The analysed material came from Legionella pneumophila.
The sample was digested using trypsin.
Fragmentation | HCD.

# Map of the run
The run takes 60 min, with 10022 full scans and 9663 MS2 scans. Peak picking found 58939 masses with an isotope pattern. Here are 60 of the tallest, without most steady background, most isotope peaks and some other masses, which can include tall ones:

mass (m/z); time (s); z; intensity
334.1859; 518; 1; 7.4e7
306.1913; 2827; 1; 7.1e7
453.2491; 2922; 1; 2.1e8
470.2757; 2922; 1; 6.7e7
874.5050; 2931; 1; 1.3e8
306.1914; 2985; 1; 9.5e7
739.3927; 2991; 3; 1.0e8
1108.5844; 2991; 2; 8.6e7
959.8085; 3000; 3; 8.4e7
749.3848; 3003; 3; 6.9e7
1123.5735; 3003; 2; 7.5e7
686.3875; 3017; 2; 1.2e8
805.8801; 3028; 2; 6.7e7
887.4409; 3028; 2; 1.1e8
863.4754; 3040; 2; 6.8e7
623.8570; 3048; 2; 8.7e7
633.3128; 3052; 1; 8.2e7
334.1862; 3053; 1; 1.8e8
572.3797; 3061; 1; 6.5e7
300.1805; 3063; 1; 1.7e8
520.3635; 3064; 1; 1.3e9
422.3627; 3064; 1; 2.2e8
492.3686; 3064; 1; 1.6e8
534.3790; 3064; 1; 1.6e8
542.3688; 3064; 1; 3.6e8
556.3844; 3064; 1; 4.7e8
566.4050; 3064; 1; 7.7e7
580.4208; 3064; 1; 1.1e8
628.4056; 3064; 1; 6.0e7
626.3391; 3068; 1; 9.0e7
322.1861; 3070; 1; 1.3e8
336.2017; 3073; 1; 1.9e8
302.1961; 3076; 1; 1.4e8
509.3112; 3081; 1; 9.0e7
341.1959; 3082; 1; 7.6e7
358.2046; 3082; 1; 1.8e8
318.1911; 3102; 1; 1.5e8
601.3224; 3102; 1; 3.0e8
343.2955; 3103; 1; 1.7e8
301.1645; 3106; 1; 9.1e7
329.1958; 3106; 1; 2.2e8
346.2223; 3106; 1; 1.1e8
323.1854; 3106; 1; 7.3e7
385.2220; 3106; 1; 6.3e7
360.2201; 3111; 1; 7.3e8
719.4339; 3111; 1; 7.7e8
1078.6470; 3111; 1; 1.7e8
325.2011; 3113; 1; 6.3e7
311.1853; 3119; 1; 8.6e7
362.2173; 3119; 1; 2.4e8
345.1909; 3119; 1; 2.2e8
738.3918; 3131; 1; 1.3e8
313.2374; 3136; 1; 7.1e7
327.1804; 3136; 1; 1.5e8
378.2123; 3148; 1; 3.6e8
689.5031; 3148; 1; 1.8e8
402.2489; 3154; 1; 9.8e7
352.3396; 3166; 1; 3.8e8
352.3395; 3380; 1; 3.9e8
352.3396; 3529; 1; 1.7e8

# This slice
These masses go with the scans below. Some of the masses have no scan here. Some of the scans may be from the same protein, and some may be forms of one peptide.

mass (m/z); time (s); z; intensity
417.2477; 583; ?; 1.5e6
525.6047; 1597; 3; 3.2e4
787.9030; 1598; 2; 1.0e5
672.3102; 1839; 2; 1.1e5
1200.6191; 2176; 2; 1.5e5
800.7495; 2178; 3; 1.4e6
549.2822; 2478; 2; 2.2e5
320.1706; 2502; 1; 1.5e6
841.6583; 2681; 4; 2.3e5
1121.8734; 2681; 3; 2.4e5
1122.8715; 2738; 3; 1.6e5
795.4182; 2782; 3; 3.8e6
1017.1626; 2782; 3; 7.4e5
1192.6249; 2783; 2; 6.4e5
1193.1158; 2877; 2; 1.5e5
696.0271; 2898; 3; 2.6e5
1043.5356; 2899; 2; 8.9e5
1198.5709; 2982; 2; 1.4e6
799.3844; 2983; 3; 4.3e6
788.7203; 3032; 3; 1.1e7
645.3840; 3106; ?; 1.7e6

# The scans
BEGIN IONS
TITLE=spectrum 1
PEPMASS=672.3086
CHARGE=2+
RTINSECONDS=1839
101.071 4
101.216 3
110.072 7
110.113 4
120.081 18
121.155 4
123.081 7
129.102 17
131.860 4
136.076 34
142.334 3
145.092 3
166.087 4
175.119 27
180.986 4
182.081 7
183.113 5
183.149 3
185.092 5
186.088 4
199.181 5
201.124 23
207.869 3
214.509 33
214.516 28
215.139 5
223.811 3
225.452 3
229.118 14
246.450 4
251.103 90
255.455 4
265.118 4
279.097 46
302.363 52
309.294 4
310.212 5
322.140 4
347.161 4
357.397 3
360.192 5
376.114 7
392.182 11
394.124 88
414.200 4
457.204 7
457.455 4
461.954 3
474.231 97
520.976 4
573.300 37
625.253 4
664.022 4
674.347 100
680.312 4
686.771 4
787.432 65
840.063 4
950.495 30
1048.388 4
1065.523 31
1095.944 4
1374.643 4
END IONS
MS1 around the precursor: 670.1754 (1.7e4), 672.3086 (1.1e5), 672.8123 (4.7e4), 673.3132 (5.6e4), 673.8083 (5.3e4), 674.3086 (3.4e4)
Candidate: DYDYLTVPSDR
Confidence: 0.99
Interpreted peaks: 674.347 y6; 474.231 y4; 251.103 a2; 394.124 b3; 787.432 y7; 279.097 b2; 573.300 y5; 136.076 Y immonium; 1065.523 y9; 950.495 y8; 175.119 y1; 201.124 internal TV; 392.182 internal DYL; 376.114 b3-H2O; 457.204 y4-NH3; 183.113 internal TV-H2O; 185.092 internal PS; 215.139 internal LT

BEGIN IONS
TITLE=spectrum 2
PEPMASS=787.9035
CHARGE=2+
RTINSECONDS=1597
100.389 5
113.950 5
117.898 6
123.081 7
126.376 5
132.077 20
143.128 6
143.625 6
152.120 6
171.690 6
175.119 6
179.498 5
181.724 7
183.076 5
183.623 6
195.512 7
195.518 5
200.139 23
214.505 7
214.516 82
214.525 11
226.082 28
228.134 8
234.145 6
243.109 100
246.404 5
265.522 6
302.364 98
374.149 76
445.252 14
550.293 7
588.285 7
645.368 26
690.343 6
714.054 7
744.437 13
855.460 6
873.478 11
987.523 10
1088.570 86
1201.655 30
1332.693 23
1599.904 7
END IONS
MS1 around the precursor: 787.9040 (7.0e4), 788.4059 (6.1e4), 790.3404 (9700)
Candidate: NQMITNEVSIQAAR
Confidence: 0.99
Interpreted peaks: 243.109 b2; 1088.570 y10; 374.149 b3; 1201.655 y11; 226.082 b2-NH3; 645.368 y6; 1332.693 y12; 445.252 y4; 744.437 y7; 873.478 y8; 987.523 y9; 588.285 b5; 855.460 y8-H2O; 175.119 y1

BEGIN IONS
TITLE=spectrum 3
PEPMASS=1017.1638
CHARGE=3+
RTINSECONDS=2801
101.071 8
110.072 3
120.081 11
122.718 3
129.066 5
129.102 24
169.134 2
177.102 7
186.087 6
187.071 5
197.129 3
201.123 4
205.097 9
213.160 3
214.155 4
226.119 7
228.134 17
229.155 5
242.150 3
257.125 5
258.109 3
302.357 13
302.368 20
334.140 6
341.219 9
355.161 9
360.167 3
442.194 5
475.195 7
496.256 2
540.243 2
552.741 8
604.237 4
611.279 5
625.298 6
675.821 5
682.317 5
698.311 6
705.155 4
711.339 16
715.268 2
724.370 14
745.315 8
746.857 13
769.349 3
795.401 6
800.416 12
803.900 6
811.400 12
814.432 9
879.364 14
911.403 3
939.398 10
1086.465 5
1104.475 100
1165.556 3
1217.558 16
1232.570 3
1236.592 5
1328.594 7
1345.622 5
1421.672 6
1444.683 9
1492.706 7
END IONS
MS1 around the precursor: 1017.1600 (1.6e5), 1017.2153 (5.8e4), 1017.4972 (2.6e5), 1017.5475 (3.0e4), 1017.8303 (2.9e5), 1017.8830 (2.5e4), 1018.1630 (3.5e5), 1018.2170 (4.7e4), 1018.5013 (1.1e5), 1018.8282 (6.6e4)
Candidate: KYGFEVSPEQANAAIVQIPQFQEDGHF
Confidence: 0.99
Interpreted peaks: 1104.475 y9; 228.134 internal VQ; 711.339 b13^2; 1217.558 y10; 879.364 y7; 724.370 b6; 746.857 b14^2; 811.400 b7; 120.081 F immonium; 355.161 internal PEQ; 205.097 internal GF; 1444.683 y12; 341.219 internal IVQ; 552.741 y9^2; 745.315 internal PQFQED; 101.071 Q immonium; 226.119 internal PQ; 1492.706 b14; 177.102 internal GF-CO; 1328.594 y11-NH3; 475.195 y4; 625.298 b5; 334.140 internal GFE; 1421.672 b13; 186.087 internal AN; 1345.622 y11; 1086.465 y9-H2O; 1236.592 b11; 611.279 internal PEQANA; 675.821 b12^2; 257.125 internal ANA; 442.194 internal SPEQ; 214.155 internal QI-CO; 604.237 y5; 213.160 internal IV; 110.072 H immonium; 242.150 internal QI; 360.167 y3; 1165.556 b10; 258.109 internal EQ; 540.243 internal PEQAN; 715.268 y6-NH3; 496.256 b4

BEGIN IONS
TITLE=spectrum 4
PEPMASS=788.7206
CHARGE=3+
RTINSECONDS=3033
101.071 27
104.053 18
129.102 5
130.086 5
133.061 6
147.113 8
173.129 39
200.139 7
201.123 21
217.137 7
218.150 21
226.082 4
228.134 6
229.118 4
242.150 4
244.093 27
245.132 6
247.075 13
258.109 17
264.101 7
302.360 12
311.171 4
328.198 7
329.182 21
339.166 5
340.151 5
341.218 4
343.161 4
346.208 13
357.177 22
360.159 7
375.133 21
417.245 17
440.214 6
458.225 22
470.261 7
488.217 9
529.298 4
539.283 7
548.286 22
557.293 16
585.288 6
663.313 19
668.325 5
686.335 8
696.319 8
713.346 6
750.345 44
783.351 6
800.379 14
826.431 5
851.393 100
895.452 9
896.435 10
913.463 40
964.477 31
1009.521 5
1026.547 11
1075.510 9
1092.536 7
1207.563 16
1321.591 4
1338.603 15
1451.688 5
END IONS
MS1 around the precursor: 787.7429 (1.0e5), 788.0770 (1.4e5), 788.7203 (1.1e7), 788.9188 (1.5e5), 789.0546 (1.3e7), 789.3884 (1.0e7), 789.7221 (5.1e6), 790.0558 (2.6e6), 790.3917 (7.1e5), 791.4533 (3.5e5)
Candidate: SLQEVENIIMDQLTSDMAQAK
Confidence: 0.99
Interpreted peaks: 851.393 y8; 750.345 y7; 913.463 b8; 173.129 a2; 964.477 y9; 101.071 Q immonium; 244.093 internal EN; 357.177 internal QEV; 548.286 y5; 458.225 b4; 218.150 y2; 329.182 b3; 375.133 internal MDQ; 201.123 b2; 663.313 y6; 104.053 M immonium; 417.245 y4; 258.109 internal QE; 557.293 b5; 1207.563 y11; 1338.603 y12; 800.379 b7; 346.208 y3; 247.075 internal MD; 1026.547 b9; 896.435 b8-NH3; 488.217 internal IMDQ; 1075.510 y10-NH3; 895.452 b8-H2O; 147.113 y1; 686.335 b6; 539.283 b5-H2O; 328.198 y3-H2O; 200.139 y2-H2O; 470.261 internal LQEV; 217.137 internal IM-CO; 1092.536 y10; 360.159 internal IMD; 245.132 internal IM; 228.134 internal NI; 783.351 b7-NH3; 440.214 b4-H2O; 339.166 internal QEV-H2O; 1009.521 b9-NH3; 130.086 y1-NH3; 129.102 y1-H2O; 1451.688 y13; 668.325 b6-H2O; 311.171 b3-H2O; 242.150 internal LQ; 229.118 internal EV; 226.082 internal EN-H2O; 343.161 internal VEN; 341.218 internal NII; 529.298 a5

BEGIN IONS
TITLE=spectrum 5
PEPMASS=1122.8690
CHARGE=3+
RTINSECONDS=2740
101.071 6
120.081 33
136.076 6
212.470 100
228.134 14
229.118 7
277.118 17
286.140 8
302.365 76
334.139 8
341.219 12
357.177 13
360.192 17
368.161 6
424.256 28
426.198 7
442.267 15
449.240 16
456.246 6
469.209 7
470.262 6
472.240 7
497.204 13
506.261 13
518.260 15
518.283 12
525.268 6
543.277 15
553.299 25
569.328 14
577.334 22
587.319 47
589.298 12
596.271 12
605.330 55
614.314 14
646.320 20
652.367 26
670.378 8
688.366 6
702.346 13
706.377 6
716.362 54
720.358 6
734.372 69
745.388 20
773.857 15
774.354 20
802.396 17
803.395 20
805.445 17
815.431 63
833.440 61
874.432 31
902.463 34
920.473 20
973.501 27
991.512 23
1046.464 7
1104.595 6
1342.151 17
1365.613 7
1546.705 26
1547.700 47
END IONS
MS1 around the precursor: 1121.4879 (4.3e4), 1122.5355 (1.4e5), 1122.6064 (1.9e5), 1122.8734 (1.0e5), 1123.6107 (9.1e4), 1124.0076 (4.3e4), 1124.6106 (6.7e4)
Candidate: YGFEVSPEQAN(+0.98)AAIVQIPQFQEDGHFSAQR at M+2
Confidence: 0.55
Close rivals: YGFEVSPEQ(+0.98)ANAAIVQIPQFQEDGHFSAQR at M+2, probability 0.15; YGFEVSPEQANAAIVQIPQFQ(+0.98)EDGHFSAQR at M+2, probability 0.05; YGFEVSPEQANAAIVQ(+0.98)IPQFQEDGHFSAQR at M+2, probability 0.05
Interpreted peaks (first sequence): 1547.700 y13+i; 120.081 F immonium; 1546.705 y13; 774.354 y13^2+i; 803.395 y7+i; 802.396 y7; 773.857 y13^2; 497.204 b4; 596.271 b5; 469.209 a4; 1046.464 y9; 368.161 b3; 136.076 Y immonium; 101.071 Q immonium

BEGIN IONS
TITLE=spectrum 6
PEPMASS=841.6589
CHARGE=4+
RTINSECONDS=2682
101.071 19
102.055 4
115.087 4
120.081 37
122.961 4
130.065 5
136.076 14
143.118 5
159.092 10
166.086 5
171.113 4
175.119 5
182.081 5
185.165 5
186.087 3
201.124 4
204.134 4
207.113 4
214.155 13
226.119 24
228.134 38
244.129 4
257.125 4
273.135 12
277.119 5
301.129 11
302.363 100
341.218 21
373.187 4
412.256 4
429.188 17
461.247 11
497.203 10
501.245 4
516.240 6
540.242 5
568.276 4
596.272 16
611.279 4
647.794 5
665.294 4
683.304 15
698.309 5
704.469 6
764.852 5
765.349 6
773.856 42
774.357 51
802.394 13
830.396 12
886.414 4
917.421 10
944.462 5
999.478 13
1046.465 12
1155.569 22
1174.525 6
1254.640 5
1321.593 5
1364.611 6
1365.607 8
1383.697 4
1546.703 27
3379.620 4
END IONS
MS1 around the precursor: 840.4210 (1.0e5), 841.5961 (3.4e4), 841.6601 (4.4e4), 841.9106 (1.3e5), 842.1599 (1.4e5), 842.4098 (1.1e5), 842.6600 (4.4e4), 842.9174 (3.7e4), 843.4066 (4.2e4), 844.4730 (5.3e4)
Candidate: YGFEVSPEQANAAIVQIPQFQEDGHFSAQR
Confidence: 0.99
Interpreted peaks: 774.357 y13^2+i; 773.856 y13^2; 228.134 internal VQ; 120.081 F immonium; 1546.703 y13; 226.119 internal PQ; 1155.569 y21-NH3^2; 341.218 internal IVQ; 101.071 Q immonium; 429.188 internal GHFS; 596.272 b5; 683.304 b6; 136.076 Y immonium; 802.394 y7; 830.396 y14^2; 1046.465 y9; 461.247 y4; 497.203 b4; 917.421 y8; 1365.607 b13+i; 1364.611 b13; 1174.525 y10; 765.349 y13-NH3^2; 516.240 y13^3; 277.119 internal FE; 1321.593 y11; 764.852 y13-H2O^2; 540.242 internal PEQAN; 175.119 y1; 257.125 internal ANA; 665.294 b6-H2O; 611.279 internal PEQANA; 568.276 a5; 373.187 y6^2; 501.245 internal PQFQ; 102.055 E immonium; 412.256 internal AIVQ; 186.087 internal AN

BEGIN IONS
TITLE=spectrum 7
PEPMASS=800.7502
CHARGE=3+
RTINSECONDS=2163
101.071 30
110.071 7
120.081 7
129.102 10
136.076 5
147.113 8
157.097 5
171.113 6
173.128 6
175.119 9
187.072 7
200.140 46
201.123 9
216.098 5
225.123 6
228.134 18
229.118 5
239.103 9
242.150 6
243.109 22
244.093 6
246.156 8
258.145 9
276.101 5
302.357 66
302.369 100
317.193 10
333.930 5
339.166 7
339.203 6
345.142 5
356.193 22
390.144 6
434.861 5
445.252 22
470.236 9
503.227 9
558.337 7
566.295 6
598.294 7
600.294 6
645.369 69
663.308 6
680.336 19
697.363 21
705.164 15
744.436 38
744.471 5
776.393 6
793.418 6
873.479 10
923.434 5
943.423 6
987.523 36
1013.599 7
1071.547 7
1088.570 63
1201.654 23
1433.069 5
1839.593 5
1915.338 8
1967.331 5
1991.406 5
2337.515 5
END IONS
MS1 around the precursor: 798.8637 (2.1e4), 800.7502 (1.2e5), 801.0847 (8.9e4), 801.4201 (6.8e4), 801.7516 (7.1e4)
Relative to scan 2, the neutral mass is about 825.44 Da heavier. The peaks in common include that scan's y1, y4, y6, y7, y8, y9, y10 and y11.
Candidate: NLQNQVLNQM(+15.99)ITNEVSIQAAR
Confidence: 0.99
Interpreted peaks: 645.369 y6; 1088.570 y10; 200.140 a2; 744.436 y7; 987.523 y9; 101.071 Q immonium; 1201.654 y11; 445.252 y4; 356.193 b3; 243.109 internal QN; 697.363 b6; 680.336 b6-NH3; 228.134 b2; 317.193 y3; 873.479 y8; 175.119 y1; 503.227 internal LNQM(+15.99); 201.123 internal SI; 470.236 b4; 246.156 y2; 598.294 b5; 339.166 b3-NH3; 558.337 y5; 1071.547 y10-NH3; 793.418 b7-NH3; 390.144 internal NQM(+15.99); 244.093 internal NE; 242.150 internal LQ; 173.128 internal SI-CO; 216.098 internal TN; 276.101 internal QM(+15.99); 229.118 internal EV; 345.142 internal TNE

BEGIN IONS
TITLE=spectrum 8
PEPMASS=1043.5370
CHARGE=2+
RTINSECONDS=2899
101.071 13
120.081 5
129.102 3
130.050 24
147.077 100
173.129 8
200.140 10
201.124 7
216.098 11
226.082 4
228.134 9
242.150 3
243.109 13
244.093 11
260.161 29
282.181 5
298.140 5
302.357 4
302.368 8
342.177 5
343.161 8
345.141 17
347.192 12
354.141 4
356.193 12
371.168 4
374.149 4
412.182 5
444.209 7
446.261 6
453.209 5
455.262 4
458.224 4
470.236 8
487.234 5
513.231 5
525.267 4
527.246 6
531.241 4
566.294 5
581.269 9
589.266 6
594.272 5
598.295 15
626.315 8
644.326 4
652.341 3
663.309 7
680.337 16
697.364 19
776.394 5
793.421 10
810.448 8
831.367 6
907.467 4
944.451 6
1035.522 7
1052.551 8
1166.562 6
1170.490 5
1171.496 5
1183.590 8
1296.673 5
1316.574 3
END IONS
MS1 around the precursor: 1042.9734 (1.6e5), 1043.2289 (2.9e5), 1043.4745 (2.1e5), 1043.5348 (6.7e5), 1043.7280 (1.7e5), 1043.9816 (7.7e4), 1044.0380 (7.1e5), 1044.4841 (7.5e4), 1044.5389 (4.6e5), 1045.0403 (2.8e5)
Relative to scan 7, the neutral mass is about 314.17 Da lighter. The peaks in common include scan 7's b2, b3, b4, b5 and b6.
Candidate: NLQNQVLNQMITNEVSIQ
Confidence: 0.99
Interpreted peaks: 147.077 y1; 260.161 y2; 130.050 y1-NH3; 697.364 b6; 345.141 internal TNE; 680.337 b6-NH3; 598.295 b5; 243.109 internal QN; 101.071 Q immonium; 347.192 y3; 356.193 b3; 244.093 internal NE; 216.098 internal TN; 793.421 b7-NH3; 200.140 a2; 228.134 b2; 581.269 b5-NH3; 1052.551 b9; 470.236 b4; 810.448 b7; 1183.590 b10; 173.129 internal SI-CO; 343.161 internal NEV; 1035.522 b9-NH3; 444.209 internal TNEV; 201.124 internal SI; 1166.562 b10-NH3; 446.261 y4; 1296.673 b11; 487.234 internal LNQM; 453.209 b4-NH3; 342.177 internal NQV; 907.467 b8-NH3; 371.168 internal QNQ; 455.262 internal NQVL; 458.224 internal ITNE; 226.082 internal NE-H2O; 374.149 internal NQM; 242.150 y2-H2O

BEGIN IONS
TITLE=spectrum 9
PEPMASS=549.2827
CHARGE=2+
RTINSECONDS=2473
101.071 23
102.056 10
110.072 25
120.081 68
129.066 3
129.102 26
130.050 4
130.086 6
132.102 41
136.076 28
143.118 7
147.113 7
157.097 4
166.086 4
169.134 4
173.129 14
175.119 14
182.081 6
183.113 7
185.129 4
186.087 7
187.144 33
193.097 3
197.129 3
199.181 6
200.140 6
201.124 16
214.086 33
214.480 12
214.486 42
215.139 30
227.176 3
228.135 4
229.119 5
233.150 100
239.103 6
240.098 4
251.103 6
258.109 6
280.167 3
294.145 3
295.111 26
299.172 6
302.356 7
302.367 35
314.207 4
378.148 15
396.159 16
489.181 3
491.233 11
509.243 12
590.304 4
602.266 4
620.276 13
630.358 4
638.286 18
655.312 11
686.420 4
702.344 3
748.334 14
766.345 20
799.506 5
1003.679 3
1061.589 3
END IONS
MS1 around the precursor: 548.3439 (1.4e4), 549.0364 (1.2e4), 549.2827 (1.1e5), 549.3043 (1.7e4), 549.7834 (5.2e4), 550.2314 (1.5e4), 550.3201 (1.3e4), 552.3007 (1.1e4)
Candidate: FM(+15.99)TLEQVTL
Confidence: 0.99
Interpreted peaks: 233.150 y2; 120.081 F immonium; 132.102 y1; 215.139 y2-H2O; 295.111 b2; 101.071 Q immonium; 766.345 b6; 638.286 b5; 396.159 b3; 201.124 internal VT; 378.148 b3-H2O; 173.129 internal VT-CO; 748.334 b6-H2O; 620.276 b5-H2O; 509.243 b4; 491.233 b4-H2O; 102.056 E immonium; 183.113 internal VT-H2O; 200.140 internal QV-CO; 258.109 internal EQ; 314.207 y3-H2O; 240.098 internal EQ-H2O; 228.135 internal QV; 702.344 b6-CH4SO

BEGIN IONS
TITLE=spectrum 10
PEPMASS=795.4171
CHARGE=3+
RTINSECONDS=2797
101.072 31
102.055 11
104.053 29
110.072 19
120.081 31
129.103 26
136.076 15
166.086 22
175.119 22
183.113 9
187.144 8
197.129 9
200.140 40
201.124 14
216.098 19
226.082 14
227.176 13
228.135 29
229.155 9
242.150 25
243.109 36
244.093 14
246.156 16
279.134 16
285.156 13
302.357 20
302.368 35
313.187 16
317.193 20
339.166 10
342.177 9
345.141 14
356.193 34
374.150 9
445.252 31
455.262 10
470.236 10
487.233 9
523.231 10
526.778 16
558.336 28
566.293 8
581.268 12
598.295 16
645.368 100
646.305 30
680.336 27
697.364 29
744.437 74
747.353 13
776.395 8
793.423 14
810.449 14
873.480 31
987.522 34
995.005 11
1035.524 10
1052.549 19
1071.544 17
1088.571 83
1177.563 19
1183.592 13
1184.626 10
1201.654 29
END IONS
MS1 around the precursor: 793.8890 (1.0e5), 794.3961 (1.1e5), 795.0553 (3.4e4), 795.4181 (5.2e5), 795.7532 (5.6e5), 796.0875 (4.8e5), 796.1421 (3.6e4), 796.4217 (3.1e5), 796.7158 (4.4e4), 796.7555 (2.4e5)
Compared with scan 7, the neutral mass is about 16.00 Da lighter. Shared peaks include that scan's y4, y5, y6, y7, y8, y9, y10 and y11.
Candidate: NLQNQVLNQMITNEVSIQAAR
Confidence: 0.99
Interpreted peaks: 645.368 y6; 1088.571 y10; 744.437 y7; 200.140 a2; 243.109 internal QN; 987.522 y9; 356.193 b3; 873.480 y8; 101.072 Q immonium; 445.252 y4; 104.053 M immonium; 228.135 b2; 697.364 b6; 1201.654 y11; 558.336 y5; 680.336 b6-NH3; 242.150 internal LQ; 175.119 y1; 317.193 y3; 1052.549 b9; 216.098 internal TN; 1071.544 y10-NH3; 598.295 b5; 313.187 internal IQA; 246.156 y2; 810.449 b7; 345.141 internal TNE; 793.423 b7-NH3; 226.082 internal NE-H2O; 201.124 internal SI; 244.093 internal NE; 1183.592 b10; 581.268 b5-NH3; 102.055 E immonium; 1035.524 b9-NH3; 455.262 internal NQVL; 470.236 b4; 339.166 b3-NH3; 1184.626 y11-NH3; 342.177 internal NQV; 183.113 internal SI-H2O; 487.233 internal LNQM; 374.150 internal NQM

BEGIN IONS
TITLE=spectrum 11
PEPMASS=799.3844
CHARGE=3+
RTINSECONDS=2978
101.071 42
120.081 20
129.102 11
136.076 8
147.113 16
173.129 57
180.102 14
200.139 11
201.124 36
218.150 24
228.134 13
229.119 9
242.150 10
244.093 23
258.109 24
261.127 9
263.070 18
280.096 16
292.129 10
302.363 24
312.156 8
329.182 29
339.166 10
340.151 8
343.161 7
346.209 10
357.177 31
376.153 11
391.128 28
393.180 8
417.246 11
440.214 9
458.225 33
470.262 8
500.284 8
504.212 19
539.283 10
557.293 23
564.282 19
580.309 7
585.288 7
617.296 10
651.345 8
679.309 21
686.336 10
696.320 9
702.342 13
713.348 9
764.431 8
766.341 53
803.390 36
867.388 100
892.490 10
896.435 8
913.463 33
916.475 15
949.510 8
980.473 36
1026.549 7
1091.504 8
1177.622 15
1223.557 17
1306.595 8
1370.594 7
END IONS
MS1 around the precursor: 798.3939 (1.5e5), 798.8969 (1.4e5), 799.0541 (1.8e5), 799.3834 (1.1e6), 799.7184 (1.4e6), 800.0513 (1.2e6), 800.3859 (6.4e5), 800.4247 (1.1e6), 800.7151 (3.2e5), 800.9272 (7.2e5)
Compared with scan 4, this peptide measures about 31.99 Da heavier. Shared peaks include scan 4's b5, b6, b8, b9, y1, y2, y3 and y4. Shifted by that mass: scan 4's y12 to 1370.594.
Candidate: SLQEVENIIM(+15.99)DQLTSDM(+15.99)AQAK
Confidence: 0.99
Interpreted peaks: 867.388 y8; 173.129 a2; 766.341 y7; 101.071 Q immonium; 803.390 y8-CH4SO; 201.124 b2; 980.473 y9; 913.463 b8; 458.225 b4; 357.177 internal QEV; 329.182 b3; 391.128 internal M(+15.99)DQ; 218.150 y2; 258.109 internal QE; 557.293 b5; 244.093 internal EN; 679.309 y6; 504.212 internal IM(+15.99)DQ; 564.282 y5; 263.070 internal M(+15.99)D; 1223.557 y11; 147.113 y1; 916.475 y9-CH4SO; 228.134 internal NI; 702.342 y7-CH4SO; 200.139 y2-H2O; 129.102 y1-H2O; 417.246 y4; 376.153 internal IM(+15.99)D; 339.166 internal QEV-H2O; 539.283 b5-H2O; 686.336 b6; 242.150 internal LQ; 346.209 y3; 440.214 b4-H2O; 261.127 internal IM(+15.99); 229.119 internal EV; 470.262 internal LQEV; 896.435 b8-NH3; 1091.504 y10-NH3; 312.156 b3-NH3; 500.284 y5-CH4SO; 1306.595 y12-CH4SO; 1370.594 y12; 1026.549 b9; 343.161 internal VEN

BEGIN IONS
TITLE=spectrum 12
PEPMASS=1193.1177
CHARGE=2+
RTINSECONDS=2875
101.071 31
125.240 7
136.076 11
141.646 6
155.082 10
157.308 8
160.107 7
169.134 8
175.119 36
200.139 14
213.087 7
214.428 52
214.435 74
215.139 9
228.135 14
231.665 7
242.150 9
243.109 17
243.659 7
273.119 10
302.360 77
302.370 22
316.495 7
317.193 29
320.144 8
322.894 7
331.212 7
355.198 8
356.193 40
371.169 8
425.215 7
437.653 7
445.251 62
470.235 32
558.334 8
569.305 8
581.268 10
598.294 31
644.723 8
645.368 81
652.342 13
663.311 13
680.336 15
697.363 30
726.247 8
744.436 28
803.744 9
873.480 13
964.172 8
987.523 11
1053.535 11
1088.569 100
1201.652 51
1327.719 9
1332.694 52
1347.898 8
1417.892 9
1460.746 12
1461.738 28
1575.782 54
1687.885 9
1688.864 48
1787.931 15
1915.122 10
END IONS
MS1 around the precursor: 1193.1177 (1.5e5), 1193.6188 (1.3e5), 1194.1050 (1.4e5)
Relative to scan 10, the neutral mass is about 0.99 Da heavier. Shared peaks include that scan's y4, y5, y6, y7, y8, y9, y10 and y11. Shifted by that mass: scan 10's b9 to 1053.535.
Candidate: NLQNQVLNQ(+0.98)MITNEVSIQAAR
Confidence: 0.90
Close rivals: NLQNQVLN(+0.98)QMITNEVSIQAAR, probability 0.05
Interpreted peaks (first sequence): 1088.569 y10; 645.368 y6; 445.251 y4; 1575.782 y14; 1332.694 y12; 1201.652 y11; 1688.864 y15; 356.193 b3; 175.119 y1; 470.235 b4; 101.071 Q immonium; 598.294 b5; 697.363 b6; 317.193 y3; 1461.738 y13; 744.436 y7; 243.109 internal QN; 1787.931 y16; 680.336 b6-NH3; 200.139 a2; 228.135 b2; 873.480 y8; 987.523 y9; 1053.535 b9; 581.268 b5-NH3; 242.150 internal LQ; 215.139 internal IT; 371.169 internal QNQ; 558.334 y5

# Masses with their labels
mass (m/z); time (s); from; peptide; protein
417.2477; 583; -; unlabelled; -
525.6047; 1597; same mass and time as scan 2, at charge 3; NQMITNEVSIQAAR; Periplasmic chaperone PpiD (A0AAN5PJ34)
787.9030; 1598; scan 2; NQMITNEVSIQAAR; Periplasmic chaperone PpiD (A0AAN5PJ34)
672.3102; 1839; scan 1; DYDYLTVPSDR; Periplasmic chaperone PpiD (A0AAN5PJ34)
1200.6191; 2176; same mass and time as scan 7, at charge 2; NLQNQVLNQM(+15.99)ITNEVSIQAAR; Periplasmic chaperone PpiD (A0AAN5PJ34)
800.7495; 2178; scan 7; NLQNQVLNQM(+15.99)ITNEVSIQAAR; Periplasmic chaperone PpiD (A0AAN5PJ34)
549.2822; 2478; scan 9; FM(+15.99)TLEQVTL; Periplasmic chaperone PpiD (A0AAN5PJ34)
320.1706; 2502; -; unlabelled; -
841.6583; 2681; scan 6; YGFEVSPEQANAAIVQIPQFQEDGHFSAQR; Periplasmic chaperone PpiD (A0AAN5PJ34)
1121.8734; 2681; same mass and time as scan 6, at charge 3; YGFEVSPEQANAAIVQIPQFQEDGHFSAQR; Periplasmic chaperone PpiD (A0AAN5PJ34)
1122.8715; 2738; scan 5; YGFEVSPEQAN(+0.98)AAIVQIPQFQEDGHFSAQR at M+2 (uncertain); Periplasmic chaperone PpiD (A0AAN5PJ34)
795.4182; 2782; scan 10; NLQNQVLNQMITNEVSIQAAR; Periplasmic chaperone PpiD (A0AAN5PJ34)
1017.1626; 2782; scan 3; KYGFEVSPEQANAAIVQIPQFQEDGHF; Periplasmic chaperone PpiD (A0AAN5PJ34)
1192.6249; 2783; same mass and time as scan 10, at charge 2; NLQNQVLNQMITNEVSIQAAR; Periplasmic chaperone PpiD (A0AAN5PJ34)
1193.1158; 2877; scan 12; NLQNQVLNQ(+0.98)MITNEVSIQAAR (site uncertain); Periplasmic chaperone PpiD (A0AAN5PJ34)
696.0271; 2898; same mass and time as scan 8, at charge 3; NLQNQVLNQMITNEVSIQ; Periplasmic chaperone PpiD (A0AAN5PJ34)
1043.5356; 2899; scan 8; NLQNQVLNQMITNEVSIQ; Periplasmic chaperone PpiD (A0AAN5PJ34)
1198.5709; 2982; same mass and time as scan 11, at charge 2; SLQEVENIIM(+15.99)DQLTSDM(+15.99)AQAK; Periplasmic chaperone PpiD (A0AAN5PJ34)
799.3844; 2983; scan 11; SLQEVENIIM(+15.99)DQLTSDM(+15.99)AQAK; Periplasmic chaperone PpiD (A0AAN5PJ34)
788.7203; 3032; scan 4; SLQEVENIIMDQLTSDMAQAK; Periplasmic chaperone PpiD (A0AAN5PJ34)
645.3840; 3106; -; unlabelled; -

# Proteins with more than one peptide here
- Scans 1, 2, 3, 4, 5, 6, 7, 8, 9, 10, 11 and 12: 8 peptides of Periplasmic chaperone PpiD (JBJ86_07665, A0AAN5PJ34). These scans cover residues 79-130, 185-195, 218-226 and 371-391 of its 624 residues.